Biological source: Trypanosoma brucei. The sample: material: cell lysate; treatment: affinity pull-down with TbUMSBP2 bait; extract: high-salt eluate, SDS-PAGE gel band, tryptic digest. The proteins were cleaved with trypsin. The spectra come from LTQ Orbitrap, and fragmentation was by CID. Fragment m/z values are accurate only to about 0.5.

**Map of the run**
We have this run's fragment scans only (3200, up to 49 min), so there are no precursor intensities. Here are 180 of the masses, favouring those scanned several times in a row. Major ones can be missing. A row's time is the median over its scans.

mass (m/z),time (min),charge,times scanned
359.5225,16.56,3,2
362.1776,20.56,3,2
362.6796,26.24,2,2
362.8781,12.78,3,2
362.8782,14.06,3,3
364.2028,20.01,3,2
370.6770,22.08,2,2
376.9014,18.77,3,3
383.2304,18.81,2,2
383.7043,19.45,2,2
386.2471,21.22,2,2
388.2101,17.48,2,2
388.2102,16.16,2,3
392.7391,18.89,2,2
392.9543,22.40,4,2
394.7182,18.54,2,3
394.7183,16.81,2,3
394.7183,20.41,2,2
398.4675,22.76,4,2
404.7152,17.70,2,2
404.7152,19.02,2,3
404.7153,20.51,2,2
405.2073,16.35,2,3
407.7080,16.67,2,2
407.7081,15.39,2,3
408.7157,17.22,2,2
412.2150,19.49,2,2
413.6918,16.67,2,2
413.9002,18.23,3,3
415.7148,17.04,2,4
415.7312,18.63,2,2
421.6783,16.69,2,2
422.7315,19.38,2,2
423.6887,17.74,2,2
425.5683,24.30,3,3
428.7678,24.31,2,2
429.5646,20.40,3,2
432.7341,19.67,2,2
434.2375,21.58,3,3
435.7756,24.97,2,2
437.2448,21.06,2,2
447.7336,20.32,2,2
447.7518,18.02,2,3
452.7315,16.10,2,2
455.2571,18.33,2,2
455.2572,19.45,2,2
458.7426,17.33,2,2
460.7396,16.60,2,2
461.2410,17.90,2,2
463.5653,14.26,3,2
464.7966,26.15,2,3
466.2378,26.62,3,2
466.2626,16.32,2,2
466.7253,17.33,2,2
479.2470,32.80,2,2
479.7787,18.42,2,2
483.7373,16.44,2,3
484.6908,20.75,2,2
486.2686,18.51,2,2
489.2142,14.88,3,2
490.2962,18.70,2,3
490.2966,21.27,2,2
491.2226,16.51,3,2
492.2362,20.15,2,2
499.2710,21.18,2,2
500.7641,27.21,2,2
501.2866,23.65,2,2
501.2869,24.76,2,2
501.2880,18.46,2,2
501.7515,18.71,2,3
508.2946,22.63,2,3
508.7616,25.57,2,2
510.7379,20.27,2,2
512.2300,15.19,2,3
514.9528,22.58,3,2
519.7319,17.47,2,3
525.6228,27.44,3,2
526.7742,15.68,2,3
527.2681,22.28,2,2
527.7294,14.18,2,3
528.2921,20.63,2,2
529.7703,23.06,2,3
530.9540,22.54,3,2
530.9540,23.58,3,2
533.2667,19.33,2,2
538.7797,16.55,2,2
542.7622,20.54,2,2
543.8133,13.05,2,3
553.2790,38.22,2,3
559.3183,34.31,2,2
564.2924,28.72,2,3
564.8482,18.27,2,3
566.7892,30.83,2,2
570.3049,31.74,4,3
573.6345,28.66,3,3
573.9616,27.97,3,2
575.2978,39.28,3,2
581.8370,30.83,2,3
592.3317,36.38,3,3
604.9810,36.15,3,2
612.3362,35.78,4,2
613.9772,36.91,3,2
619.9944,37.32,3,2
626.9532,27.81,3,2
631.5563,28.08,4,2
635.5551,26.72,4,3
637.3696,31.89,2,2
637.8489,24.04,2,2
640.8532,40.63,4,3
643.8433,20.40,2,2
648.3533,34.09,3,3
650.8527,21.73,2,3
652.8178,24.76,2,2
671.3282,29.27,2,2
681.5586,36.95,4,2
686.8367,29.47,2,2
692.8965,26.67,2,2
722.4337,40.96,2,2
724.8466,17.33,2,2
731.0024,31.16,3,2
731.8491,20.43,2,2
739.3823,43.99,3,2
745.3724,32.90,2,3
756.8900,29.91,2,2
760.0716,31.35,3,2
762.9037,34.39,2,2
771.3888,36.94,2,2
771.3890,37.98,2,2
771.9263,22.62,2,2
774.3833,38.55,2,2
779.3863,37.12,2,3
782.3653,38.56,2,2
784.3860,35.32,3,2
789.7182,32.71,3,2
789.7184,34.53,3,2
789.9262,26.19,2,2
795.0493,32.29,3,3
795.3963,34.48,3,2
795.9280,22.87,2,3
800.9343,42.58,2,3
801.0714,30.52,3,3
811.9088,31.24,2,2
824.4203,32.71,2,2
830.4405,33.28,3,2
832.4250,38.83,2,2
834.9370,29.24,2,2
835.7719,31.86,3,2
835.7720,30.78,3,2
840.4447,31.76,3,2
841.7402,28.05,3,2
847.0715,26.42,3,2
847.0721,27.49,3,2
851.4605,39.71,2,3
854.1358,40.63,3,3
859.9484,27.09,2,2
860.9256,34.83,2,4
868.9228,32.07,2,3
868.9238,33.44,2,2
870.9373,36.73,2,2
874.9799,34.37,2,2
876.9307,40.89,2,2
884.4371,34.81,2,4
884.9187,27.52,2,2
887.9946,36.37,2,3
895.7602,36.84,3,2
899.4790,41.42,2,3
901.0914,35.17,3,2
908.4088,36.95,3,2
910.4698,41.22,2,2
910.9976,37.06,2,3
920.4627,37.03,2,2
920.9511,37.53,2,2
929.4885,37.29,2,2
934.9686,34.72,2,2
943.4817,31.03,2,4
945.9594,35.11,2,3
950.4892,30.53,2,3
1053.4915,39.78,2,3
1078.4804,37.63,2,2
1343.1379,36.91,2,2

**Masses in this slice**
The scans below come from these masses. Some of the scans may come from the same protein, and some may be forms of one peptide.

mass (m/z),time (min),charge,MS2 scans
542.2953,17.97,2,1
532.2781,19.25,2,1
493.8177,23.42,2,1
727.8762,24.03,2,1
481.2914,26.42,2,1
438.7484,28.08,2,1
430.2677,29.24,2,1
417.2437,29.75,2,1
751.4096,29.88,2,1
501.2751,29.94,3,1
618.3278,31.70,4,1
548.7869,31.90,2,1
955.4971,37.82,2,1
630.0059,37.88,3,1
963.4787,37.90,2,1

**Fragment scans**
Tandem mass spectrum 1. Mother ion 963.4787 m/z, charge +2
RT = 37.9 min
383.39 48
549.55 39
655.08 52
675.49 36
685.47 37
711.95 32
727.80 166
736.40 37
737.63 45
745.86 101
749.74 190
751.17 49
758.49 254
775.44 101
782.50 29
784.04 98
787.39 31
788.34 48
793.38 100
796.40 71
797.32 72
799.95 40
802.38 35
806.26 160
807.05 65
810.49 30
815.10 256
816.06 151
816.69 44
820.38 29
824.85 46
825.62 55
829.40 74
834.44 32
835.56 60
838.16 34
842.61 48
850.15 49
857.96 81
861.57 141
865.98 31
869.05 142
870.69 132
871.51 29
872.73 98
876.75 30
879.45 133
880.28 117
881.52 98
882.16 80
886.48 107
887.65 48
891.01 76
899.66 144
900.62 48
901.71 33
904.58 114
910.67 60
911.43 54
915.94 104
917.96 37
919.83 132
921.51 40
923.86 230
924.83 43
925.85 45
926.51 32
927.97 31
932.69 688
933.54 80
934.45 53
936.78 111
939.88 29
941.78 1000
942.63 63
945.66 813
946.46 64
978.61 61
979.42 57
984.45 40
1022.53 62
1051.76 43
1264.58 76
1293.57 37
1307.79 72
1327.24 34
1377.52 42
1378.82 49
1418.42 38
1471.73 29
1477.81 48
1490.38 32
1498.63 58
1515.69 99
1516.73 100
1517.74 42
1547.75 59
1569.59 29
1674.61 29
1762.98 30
Rank 1: APELPPYTDELLLTTSK with a calcium ion in place of two protons (+37.947 Da); the site is not settled
Est. probability: 0.90
Source protein: Aminopeptidase, putative (Tb10.61.1870, Q387N9)
Assignments:
758.49 → y13++ or y7-NH3
775.44 → y7
815.10 → y14++
879.45 → y15++
886.48 → y8-H2O
887.65 → y8-H2O iso1
904.58 → y8
1022.53 → b9
1264.58 → b11
1377.52 → b12
1498.63 → y13-NH3
1515.69 → y13
1516.73 → y13 iso1
1674.61 → b15-H2O

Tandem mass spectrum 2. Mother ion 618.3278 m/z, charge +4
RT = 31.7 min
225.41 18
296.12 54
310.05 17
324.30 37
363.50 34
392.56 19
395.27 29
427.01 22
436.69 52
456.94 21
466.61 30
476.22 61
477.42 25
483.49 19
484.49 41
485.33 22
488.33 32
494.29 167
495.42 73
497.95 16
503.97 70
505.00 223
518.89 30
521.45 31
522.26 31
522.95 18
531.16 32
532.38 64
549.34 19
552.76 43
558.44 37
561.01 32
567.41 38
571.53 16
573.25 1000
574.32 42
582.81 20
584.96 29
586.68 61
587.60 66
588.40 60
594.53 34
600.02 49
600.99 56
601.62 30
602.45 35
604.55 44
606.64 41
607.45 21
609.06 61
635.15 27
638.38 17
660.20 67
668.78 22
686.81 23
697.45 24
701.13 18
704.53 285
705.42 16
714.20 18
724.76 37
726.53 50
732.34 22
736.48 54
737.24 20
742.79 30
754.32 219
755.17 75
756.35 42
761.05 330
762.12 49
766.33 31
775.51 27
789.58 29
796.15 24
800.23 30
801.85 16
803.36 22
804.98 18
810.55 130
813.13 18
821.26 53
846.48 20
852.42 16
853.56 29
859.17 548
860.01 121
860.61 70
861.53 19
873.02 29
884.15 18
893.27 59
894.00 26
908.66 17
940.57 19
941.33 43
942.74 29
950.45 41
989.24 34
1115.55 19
Rank 1: HSAVVPYPVLYEKDGEVVGHFK
Est. probability: 0.99
Source protein: Aminopeptidase, putative (Tb10.61.1870, Q387N9)
Assignments:
395.27 → b4
488.33 → y4
494.29 → b5
495.42 → b5 iso1
573.25 → y15+++ or b6-H2O
704.53 → y12++
754.32 → b7
755.17 → b7 iso1
761.05 → y13++
810.55 → y14++
859.17 → y15++
950.45 → b9

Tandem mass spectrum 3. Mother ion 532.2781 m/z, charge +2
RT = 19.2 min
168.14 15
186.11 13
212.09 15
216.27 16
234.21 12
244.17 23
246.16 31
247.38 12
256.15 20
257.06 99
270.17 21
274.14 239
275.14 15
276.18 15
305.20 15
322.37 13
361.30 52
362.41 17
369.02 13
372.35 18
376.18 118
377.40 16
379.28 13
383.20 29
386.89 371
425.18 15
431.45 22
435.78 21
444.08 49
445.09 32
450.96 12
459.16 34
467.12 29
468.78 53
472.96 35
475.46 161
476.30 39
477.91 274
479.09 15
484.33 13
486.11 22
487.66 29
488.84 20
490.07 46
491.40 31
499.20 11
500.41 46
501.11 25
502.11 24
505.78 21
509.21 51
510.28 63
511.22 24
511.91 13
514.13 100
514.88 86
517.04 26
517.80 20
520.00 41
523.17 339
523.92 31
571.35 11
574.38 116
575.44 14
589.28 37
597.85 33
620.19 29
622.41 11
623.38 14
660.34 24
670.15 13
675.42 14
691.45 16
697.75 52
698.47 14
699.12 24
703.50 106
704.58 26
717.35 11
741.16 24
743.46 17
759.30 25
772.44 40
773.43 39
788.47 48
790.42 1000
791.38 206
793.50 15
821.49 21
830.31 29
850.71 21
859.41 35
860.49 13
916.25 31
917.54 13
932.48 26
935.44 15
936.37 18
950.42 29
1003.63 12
Rank 1: LC[+57.0215]SEVVAASK
Est. probability: 0.99
Source protein: Nucleolar RNA binding protein, putative (Tb09.160.3820, Q38F23)
Assignments:
246.16 → a2
256.15 → b2-H2O
257.06 → b2-NH3
274.14 → b2
361.30 → b3
362.41 → b3 iso1
376.18 → y4
386.89 → y8-H2O++
475.46 → y5
476.30 → y5 iso1
523.17 → parent-H2O++
574.38 → y6
575.44 → y6 iso1
589.28 → b5
703.50 → y7
704.58 → y7 iso1
759.30 → b7
772.44 → y8-H2O
790.42 → y8
791.38 → y8 iso1
830.31 → b8
932.48 → y9-H2O
950.42 → y9

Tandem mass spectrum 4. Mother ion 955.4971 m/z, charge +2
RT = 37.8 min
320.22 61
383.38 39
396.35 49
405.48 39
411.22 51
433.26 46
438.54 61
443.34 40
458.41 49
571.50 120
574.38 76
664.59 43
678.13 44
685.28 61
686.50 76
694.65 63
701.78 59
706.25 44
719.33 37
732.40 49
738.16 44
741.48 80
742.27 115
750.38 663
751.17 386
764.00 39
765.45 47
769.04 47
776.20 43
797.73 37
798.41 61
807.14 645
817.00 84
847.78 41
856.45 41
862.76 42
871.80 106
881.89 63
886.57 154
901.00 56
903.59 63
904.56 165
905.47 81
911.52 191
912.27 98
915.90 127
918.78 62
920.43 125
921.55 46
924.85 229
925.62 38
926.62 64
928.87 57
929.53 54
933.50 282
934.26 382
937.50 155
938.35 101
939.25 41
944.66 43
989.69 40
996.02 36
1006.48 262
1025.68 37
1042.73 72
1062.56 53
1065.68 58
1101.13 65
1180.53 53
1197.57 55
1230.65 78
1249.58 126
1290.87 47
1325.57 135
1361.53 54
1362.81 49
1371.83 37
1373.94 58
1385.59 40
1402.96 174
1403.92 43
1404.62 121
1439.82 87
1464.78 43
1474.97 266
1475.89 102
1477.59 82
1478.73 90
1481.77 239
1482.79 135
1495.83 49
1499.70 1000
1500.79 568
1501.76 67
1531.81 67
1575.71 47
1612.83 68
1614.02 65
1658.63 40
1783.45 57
Compared with scan 1, this peptide measures about 15.96 Da lighter. The peaks in common include scan 1's y8. Shifted by that mass, divided by the ion's charge: scan 1's b9 to 1006.48, y13 to 1499.70, y14++ to 807.14, y15++ to 871.80.
Rank 1: APELPPYTDELLLTTSK with a sodium ion in place of a proton (+21.982 Da) (unlocalised)
Est. probability: 0.90
Source protein: Aminopeptidase, putative (Tb10.61.1870, Q387N9)
Assignments:
383.38 → a4
411.22 → b4
750.38 → b7-H2O or y13++
807.14 → y14++
871.80 → y15++
886.57 → y8-H2O
904.56 → y8
905.47 → y8 iso1
920.43 → y16++
1006.48 → b9
1230.65 → b11-H2O
1402.96 → y12
1403.92 → y12 iso1
1474.97 → b13
1475.89 → b13 iso1
1481.77 → y13-H2O
1482.79 → y13-H2O iso1
1499.70 → y13
1500.79 → y13 iso1
1575.71 → b14
1612.83 → y14
1614.02 → y14 iso1

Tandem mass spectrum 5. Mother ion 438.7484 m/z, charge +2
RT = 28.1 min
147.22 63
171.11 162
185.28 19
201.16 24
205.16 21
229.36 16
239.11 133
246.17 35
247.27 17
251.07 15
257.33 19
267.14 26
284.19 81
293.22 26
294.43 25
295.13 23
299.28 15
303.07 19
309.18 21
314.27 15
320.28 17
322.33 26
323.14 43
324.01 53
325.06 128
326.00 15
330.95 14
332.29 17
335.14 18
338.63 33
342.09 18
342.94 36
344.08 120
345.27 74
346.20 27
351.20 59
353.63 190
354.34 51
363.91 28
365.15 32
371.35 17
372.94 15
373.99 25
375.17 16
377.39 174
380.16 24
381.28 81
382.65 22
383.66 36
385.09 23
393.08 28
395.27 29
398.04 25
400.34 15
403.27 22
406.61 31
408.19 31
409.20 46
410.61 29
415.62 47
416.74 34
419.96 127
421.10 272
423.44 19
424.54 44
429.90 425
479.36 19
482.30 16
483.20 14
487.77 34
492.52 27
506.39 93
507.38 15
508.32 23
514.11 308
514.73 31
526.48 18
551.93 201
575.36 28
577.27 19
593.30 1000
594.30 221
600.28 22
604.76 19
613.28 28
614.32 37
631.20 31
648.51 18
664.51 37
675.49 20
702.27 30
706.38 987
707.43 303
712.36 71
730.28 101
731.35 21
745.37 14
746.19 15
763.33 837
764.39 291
Rank 1: LGLSEMVK
Est. probability: 0.99
Source protein: Aminopeptidase, putative (Tb10.61.1870, Q387N9)
Assignments:
147.22 → y1
171.11 → b2
246.17 → y2
284.19 → b3
353.63 → y6++
377.39 → y3
429.90 → parent-H2O++
506.39 → y4
507.38 → y4 iso1
575.36 → y5-H2O
593.30 → y5
594.30 → y5 iso1
613.28 → b6-H2O
631.20 → b6
706.38 → y6
707.43 → y6 iso1
712.36 → b7-H2O
730.28 → b7
731.35 → b7 iso1
763.33 → y7
764.39 → y7 iso1

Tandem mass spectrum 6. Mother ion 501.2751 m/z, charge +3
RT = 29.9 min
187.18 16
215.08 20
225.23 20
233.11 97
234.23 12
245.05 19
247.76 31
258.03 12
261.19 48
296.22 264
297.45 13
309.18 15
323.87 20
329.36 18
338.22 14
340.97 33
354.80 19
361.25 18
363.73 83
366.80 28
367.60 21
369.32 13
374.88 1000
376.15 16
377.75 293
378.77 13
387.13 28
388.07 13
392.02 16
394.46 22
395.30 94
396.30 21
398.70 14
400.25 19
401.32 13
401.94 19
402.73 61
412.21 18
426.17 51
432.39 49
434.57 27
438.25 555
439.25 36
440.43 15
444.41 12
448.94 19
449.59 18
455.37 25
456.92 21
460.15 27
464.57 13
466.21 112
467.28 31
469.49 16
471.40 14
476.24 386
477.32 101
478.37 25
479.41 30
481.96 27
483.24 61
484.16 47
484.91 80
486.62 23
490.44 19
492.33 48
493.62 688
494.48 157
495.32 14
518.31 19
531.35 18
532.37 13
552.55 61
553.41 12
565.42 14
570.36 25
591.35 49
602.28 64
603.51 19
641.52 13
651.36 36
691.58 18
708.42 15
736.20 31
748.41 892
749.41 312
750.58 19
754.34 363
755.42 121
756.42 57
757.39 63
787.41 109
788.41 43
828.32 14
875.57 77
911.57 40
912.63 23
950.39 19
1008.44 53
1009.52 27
Relative to scan 2, the neutral mass is about 968.48 Da lighter. Recurring here: scan 2's b4 and b7. Moved by the same mass, divided by the ion's charge: that scan's y15++ to 374.88 (y6++ here).
Rank 1: HSAVVPYPVLYEK
Est. probability: 0.99
Source protein: Aminopeptidase, putative (Tb10.61.1870, Q387N9)
Assignments:
225.23 → b2
296.22 → b3 or b6++
374.88 → y6++
377.75 → b7++
395.30 → b4
396.30 → b4 iso1
476.24 → b9++ or b5-H2O
552.55 → y4
553.41 → y4 iso1
591.35 → b6
651.36 → y5
748.41 → y6
749.41 → y6 iso1
754.34 → b7
755.42 → b7 iso1
911.57 → y7
912.63 → y7 iso1

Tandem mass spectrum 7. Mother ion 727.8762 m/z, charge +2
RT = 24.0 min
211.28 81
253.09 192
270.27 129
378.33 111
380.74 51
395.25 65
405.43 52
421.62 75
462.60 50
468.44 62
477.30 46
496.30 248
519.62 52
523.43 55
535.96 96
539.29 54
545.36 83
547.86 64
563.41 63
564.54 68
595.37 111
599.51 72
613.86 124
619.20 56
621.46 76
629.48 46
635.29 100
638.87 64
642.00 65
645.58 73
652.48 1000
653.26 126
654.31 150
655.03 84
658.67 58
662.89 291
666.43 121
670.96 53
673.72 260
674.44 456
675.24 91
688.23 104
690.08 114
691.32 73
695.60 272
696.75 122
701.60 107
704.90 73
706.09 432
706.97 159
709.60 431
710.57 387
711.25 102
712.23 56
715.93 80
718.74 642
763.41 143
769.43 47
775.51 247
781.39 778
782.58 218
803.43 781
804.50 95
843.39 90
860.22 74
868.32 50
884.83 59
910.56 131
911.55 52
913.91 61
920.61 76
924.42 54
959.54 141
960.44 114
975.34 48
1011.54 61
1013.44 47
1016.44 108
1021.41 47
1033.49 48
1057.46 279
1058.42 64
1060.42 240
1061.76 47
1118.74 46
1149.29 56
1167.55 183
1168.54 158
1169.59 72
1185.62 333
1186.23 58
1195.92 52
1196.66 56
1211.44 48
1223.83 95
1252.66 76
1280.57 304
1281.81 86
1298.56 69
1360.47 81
Rank 1: LRQFEEGVTYGR
Est. probability: 0.99
Source protein: Nucleolar RNA binding protein, putative (Tb09.160.3820, Q38F23)
Assignments:
270.27 → b2
395.25 → y3
496.30 → y4
545.36 → b4
595.37 → y5
652.48 → y6
674.44 → b5
718.74 → parent-H2O++
763.41 → y7-H2O
781.39 → y7
782.58 → y7 iso1
803.43 → b6
804.50 → b6 iso1
843.39 → b7-NH3
910.56 → y8
911.55 → y8 iso1
959.54 → b8
1057.46 → y9
1058.42 → y9 iso1
1167.55 → y10-H2O
1185.62 → y10
1252.66 → a11
1280.57 → b11

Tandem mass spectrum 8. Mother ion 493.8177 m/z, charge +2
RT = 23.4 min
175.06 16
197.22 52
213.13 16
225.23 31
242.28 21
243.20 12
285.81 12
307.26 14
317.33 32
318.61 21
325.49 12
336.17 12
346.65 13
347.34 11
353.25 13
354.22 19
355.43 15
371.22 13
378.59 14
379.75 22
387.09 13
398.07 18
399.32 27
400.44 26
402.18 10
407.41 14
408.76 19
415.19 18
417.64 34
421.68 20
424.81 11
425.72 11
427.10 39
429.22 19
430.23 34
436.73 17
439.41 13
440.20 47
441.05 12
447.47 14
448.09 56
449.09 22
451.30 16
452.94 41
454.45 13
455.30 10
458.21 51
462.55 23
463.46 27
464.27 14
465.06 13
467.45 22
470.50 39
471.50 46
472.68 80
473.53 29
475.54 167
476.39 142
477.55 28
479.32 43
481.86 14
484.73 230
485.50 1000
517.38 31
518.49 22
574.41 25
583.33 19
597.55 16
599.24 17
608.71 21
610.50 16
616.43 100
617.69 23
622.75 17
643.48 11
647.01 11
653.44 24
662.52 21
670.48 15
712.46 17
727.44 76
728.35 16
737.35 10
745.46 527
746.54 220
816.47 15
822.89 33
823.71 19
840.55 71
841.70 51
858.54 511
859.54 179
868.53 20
Rank 1: KIEVVTGLK
Est. probability: 0.99
Source protein: Aminopeptidase, putative (Tb10.61.1870, Q387N9)
Assignments:
225.23 → b2-NH3
317.33 → y3
484.73 → parent-H2O++
517.38 → y5
616.43 → y6
653.44 → b6-NH3
745.46 → y7
746.54 → y7 iso1
858.54 → y8
859.54 → y8 iso1

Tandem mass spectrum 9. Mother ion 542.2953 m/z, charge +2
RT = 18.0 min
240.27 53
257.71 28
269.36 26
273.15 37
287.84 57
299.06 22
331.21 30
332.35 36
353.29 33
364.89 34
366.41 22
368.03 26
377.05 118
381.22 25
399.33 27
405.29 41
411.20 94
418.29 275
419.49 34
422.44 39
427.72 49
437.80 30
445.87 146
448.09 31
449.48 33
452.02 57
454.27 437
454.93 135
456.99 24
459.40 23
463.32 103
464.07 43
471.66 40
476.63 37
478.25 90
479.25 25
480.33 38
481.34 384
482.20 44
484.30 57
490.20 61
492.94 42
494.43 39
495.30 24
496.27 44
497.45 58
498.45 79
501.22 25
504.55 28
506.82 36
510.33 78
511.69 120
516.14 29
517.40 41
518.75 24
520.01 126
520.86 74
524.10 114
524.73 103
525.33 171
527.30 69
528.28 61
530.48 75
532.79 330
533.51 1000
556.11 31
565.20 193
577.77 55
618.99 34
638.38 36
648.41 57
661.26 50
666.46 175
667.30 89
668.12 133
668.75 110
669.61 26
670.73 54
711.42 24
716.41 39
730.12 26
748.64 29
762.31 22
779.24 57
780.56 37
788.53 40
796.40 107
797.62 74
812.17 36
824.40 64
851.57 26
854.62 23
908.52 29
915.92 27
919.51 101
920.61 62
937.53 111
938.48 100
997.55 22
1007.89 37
Rank 1: SAEQLHSALK
Est. probability: 0.99
Source protein: Probable eukaryotic initiation factor 4A (Tb09.211.3510, Q38DF6)
Assignments:
331.21 → y3
418.29 → y4
419.49 → y4 iso1
454.27 → y8-H2O++
463.32 → y8++
533.51 → parent-H2O++
648.41 → b6-H2O
666.46 → b6
667.30 → b6 iso1
796.40 → y7
824.40 → b8
919.51 → b9-H2O
937.53 → b9

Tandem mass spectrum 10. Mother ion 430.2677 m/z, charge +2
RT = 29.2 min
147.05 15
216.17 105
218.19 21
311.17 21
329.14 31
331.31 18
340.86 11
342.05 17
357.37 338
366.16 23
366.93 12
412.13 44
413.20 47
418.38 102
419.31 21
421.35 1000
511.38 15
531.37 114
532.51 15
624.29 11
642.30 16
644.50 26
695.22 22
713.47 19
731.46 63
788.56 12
Rank 1: AGSLLSLAK
Est. probability: 0.99
Source protein: Nucleolar RNA binding protein, putative (Tb09.160.3820, Q38F23)
Assignments:
216.17 → b3
218.19 → y2
311.17 → b4-H2O
329.14 → b4
331.31 → y3
357.37 → y7-H2O++
366.16 → y7++
418.38 → y4
419.31 → y4 iso1
421.35 → parent-H2O++
511.38 → b6-H2O
531.37 → y5
532.51 → y5 iso1
644.50 → y6
731.46 → y7

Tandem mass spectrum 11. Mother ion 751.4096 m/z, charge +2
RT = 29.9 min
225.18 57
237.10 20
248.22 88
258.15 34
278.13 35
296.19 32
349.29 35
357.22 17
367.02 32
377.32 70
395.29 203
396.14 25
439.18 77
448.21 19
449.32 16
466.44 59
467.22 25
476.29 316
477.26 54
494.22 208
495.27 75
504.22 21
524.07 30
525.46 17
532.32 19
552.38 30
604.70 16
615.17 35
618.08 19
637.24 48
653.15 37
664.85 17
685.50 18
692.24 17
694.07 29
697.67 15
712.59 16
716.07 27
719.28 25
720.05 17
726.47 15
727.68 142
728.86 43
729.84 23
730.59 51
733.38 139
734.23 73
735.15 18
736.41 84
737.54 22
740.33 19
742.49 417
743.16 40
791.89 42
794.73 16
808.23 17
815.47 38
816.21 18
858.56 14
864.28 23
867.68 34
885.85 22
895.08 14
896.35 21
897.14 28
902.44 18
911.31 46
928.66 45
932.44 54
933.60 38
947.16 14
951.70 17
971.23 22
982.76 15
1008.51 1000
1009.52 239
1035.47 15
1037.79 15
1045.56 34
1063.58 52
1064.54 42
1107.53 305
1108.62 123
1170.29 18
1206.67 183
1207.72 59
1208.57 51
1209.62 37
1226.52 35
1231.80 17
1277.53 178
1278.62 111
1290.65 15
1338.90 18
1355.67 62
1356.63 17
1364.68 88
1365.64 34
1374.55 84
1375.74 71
The same neutral mass as scan 6, at another charge and at about the same time. Shared peaks include scan 6's b2, b4 and y4.
Rank 1: HSAVVPYPVLYEK
Est. probability: 0.99
Source protein: Aminopeptidase, putative (Tb10.61.1870, Q387N9)
Assignments:
225.18 → b2
258.15 → y2-H2O
278.13 → b3-H2O
296.19 → b3
395.29 → b4
396.14 → b4 iso1
439.18 → y3
476.29 → b5-H2O
477.26 → b5-H2O iso1
494.22 → b5
495.27 → b5 iso1
552.38 → y4
736.41 → b7-H2O
737.54 → b7-H2O iso1
742.49 → parent-H2O++
932.44 → b9-H2O
933.60 → b9-H2O iso1
1008.51 → y8
1009.52 → y8 iso1
1045.56 → b10-H2O
1063.58 → b10
1064.54 → b10 iso1
1107.53 → y9
1108.62 → y9 iso1
1206.67 → y10
1207.72 → y10 iso1
1226.52 → b11
1277.53 → y11
1278.62 → y11 iso1
1355.67 → b12
1356.63 → b12 iso1
1364.68 → y12
1365.64 → y12 iso1

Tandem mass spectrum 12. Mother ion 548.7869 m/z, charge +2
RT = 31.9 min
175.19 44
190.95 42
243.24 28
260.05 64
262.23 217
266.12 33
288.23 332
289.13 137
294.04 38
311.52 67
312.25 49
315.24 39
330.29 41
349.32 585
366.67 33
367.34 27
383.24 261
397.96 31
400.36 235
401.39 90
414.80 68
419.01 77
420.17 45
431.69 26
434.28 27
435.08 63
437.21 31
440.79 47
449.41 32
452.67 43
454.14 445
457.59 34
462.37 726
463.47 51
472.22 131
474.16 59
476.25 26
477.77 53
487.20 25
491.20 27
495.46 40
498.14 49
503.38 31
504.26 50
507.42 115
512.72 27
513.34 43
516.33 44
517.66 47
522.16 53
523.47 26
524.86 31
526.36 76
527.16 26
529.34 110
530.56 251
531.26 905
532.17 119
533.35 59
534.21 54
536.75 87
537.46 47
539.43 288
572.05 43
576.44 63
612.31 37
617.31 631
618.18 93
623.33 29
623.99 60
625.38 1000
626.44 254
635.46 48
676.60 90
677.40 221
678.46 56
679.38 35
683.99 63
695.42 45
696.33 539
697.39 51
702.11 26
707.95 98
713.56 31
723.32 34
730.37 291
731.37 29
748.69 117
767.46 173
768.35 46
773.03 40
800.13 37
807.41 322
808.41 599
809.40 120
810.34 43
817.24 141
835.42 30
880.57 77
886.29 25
Rank 1: ESLAAYLSSR
Est. probability: 0.99
Source protein: Nucleolar RNA binding protein, putative (Tb09.160.3820, Q38F23)
Assignments:
175.19 → y1
262.23 → y2
312.25 → b3-H2O
330.29 → b3
349.32 → y3
383.24 → b4-H2O
462.37 → y4
463.47 → y4 iso1
472.22 → b5
617.31 → b6-H2O
618.18 → b6-H2O iso1
625.38 → y5
626.44 → y5 iso1
635.46 → b6
696.33 → y6
697.39 → y6 iso1
730.37 → b7-H2O
731.37 → b7-H2O iso1
748.69 → b7
767.46 → y7
768.35 → y7 iso1
835.42 → b8
880.57 → y8

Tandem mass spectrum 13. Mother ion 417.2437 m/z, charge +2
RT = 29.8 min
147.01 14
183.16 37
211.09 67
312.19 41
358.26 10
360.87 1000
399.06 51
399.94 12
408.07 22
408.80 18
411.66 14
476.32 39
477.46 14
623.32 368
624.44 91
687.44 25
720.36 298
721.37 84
Rank 1: LPFSLEK
Est. probability: 0.98
Source protein: Aminopeptidase, putative (Tb10.61.1870, Q387N9)
Assignments:
147.01 → y1
183.16 → a2
211.09 → b2
312.19 → y5++
358.26 → b3
360.87 → y6++
408.07 → parent-H2O++
476.32 → y4
477.46 → y4 iso1
623.32 → y5
624.44 → y5 iso1
687.44 → b6
720.36 → y6
721.37 → y6 iso1

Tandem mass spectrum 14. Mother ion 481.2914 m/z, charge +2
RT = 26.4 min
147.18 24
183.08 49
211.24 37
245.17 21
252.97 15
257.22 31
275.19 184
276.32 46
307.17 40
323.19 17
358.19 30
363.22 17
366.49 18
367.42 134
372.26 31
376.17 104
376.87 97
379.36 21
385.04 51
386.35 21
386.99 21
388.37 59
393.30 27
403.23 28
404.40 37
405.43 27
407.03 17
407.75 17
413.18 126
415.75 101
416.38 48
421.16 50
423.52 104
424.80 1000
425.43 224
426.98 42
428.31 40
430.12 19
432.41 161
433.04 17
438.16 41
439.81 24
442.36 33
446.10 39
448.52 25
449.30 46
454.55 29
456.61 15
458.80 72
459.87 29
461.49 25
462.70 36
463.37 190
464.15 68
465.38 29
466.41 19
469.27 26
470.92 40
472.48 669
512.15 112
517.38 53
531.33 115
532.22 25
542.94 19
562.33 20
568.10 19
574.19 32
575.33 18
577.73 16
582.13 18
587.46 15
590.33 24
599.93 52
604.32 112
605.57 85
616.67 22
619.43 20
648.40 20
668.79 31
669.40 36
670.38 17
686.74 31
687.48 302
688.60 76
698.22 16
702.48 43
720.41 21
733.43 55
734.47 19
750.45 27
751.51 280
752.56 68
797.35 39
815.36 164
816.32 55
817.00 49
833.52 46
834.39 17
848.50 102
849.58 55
Relative to scan 13, this peptide measures about 128.10 Da heavier. Recurring here: scan 13's b2, b3, b6 and y1. Moved by the same mass, divided by the ion's charge: scan 13's y4 to 604.32 (y5 here), y5 to 751.51 (y6 here), y5++ to 376.17 (y6++ here), y6 to 848.50 (y7 here), y6++ to 424.80 (y7++ here).
Rank 1: LPFSLEKK
Est. probability: 0.99
Source protein: Aminopeptidase, putative (Tb10.61.1870, Q387N9)
Assignments:
147.18 → y1
183.08 → a2
211.24 → b2
257.22 → y2-H2O
275.19 → y2
358.19 → b3
367.42 → y6-H2O++
376.17 → y6++
415.75 → y7-H2O++
424.80 → y7++
472.48 → parent-H2O++
517.38 → y4
604.32 → y5
669.40 → b6-H2O
670.38 → b6-H2O iso1
687.48 → b6
688.60 → b6 iso1
733.43 → y6-H2O
751.51 → y6
752.56 → y6 iso1
815.36 → b7
816.32 → b7 iso1
848.50 → y7
849.58 → y7 iso1

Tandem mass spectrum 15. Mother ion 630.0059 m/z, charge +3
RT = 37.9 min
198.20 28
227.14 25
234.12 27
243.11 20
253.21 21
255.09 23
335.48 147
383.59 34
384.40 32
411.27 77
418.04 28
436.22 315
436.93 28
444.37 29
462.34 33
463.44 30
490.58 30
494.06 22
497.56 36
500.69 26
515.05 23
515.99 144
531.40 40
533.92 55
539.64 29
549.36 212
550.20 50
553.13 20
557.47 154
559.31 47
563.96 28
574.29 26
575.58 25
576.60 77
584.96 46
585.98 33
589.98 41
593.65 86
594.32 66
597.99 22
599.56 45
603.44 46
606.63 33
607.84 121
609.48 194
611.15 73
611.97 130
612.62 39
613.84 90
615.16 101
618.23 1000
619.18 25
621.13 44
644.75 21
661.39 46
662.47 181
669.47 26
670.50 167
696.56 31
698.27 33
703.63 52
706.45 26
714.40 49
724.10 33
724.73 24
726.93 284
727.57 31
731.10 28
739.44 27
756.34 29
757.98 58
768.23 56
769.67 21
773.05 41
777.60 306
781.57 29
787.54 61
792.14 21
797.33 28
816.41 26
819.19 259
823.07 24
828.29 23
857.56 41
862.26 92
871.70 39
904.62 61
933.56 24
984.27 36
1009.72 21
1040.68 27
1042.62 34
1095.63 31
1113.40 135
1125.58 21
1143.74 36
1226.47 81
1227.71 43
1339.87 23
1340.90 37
Rank 1: APELPPYTDELLLTTSK
Est. probability: 0.99
Source protein: Aminopeptidase, putative (Tb10.61.1870, Q387N9)
Assignments:
234.12 → y2
335.48 → y3
411.27 → b4
436.22 → y4
549.36 → y5
550.20 → y5 iso1
557.47 → b10++
613.84 → b11++
662.47 → y6
670.50 → b12++
726.93 → b13++
739.44 → y13++
777.60 → b14++
819.19 → b15-H2O++
904.62 → y8
1113.40 → b10
1226.47 → b11

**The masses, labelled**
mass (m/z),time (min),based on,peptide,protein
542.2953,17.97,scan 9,SAEQLHSALK,Probable eukaryotic initiation factor 4A (Q38DF6)
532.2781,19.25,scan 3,LC[+57.0215]SEVVAASK,"Nucleolar RNA binding protein, putative (Q38F23)"
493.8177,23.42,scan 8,KIEVVTGLK,"Aminopeptidase, putative (Q387N9)"
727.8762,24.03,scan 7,LRQFEEGVTYGR,"Nucleolar RNA binding protein, putative (Q38F23)"
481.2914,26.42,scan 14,LPFSLEKK,"Aminopeptidase, putative (Q387N9)"
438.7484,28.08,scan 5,LGLSEMVK,"Aminopeptidase, putative (Q387N9)"
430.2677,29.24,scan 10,AGSLLSLAK,"Nucleolar RNA binding protein, putative (Q38F23)"
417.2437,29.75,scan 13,LPFSLEK,"Aminopeptidase, putative (Q387N9)"
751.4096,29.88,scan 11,HSAVVPYPVLYEK,"Aminopeptidase, putative (Q387N9)"
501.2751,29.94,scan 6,HSAVVPYPVLYEK,"Aminopeptidase, putative (Q387N9)"
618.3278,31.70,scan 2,HSAVVPYPVLYEKDGEVVGHFK,"Aminopeptidase, putative (Q387N9)"
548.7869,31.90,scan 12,ESLAAYLSSR,"Nucleolar RNA binding protein, putative (Q38F23)"
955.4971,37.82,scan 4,"APELPPYTDELLLTTSK and a sodium ion in place of a proton (+21.982 Da), position not fixed by the fragments","Aminopeptidase, putative (Q387N9)"
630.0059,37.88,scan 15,APELPPYTDELLLTTSK,"Aminopeptidase, putative (Q387N9)"
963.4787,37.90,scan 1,APELPPYTDELLLTTSK + a calcium ion in place of two protons (+37.947 Da) (site open),"Aminopeptidase, putative (Q387N9)"

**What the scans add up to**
- Scans 1, 2, 4, 5, 6, 8, 11, 13, 14 and 15: 7 peptides of Aminopeptidase, putative (Tb10.61.1870, Q387N9). These scans cover residues 305-334, 343-351 and 355-379 of its 382 residues.
- Scans 3, 7, 10 and 12: 4 peptides of Nucleolar RNA binding protein, putative (Tb09.160.3820, Q38F23). These scans cover residues 313-322, 325-334, 358-366 and 450-461 of its 501 residues.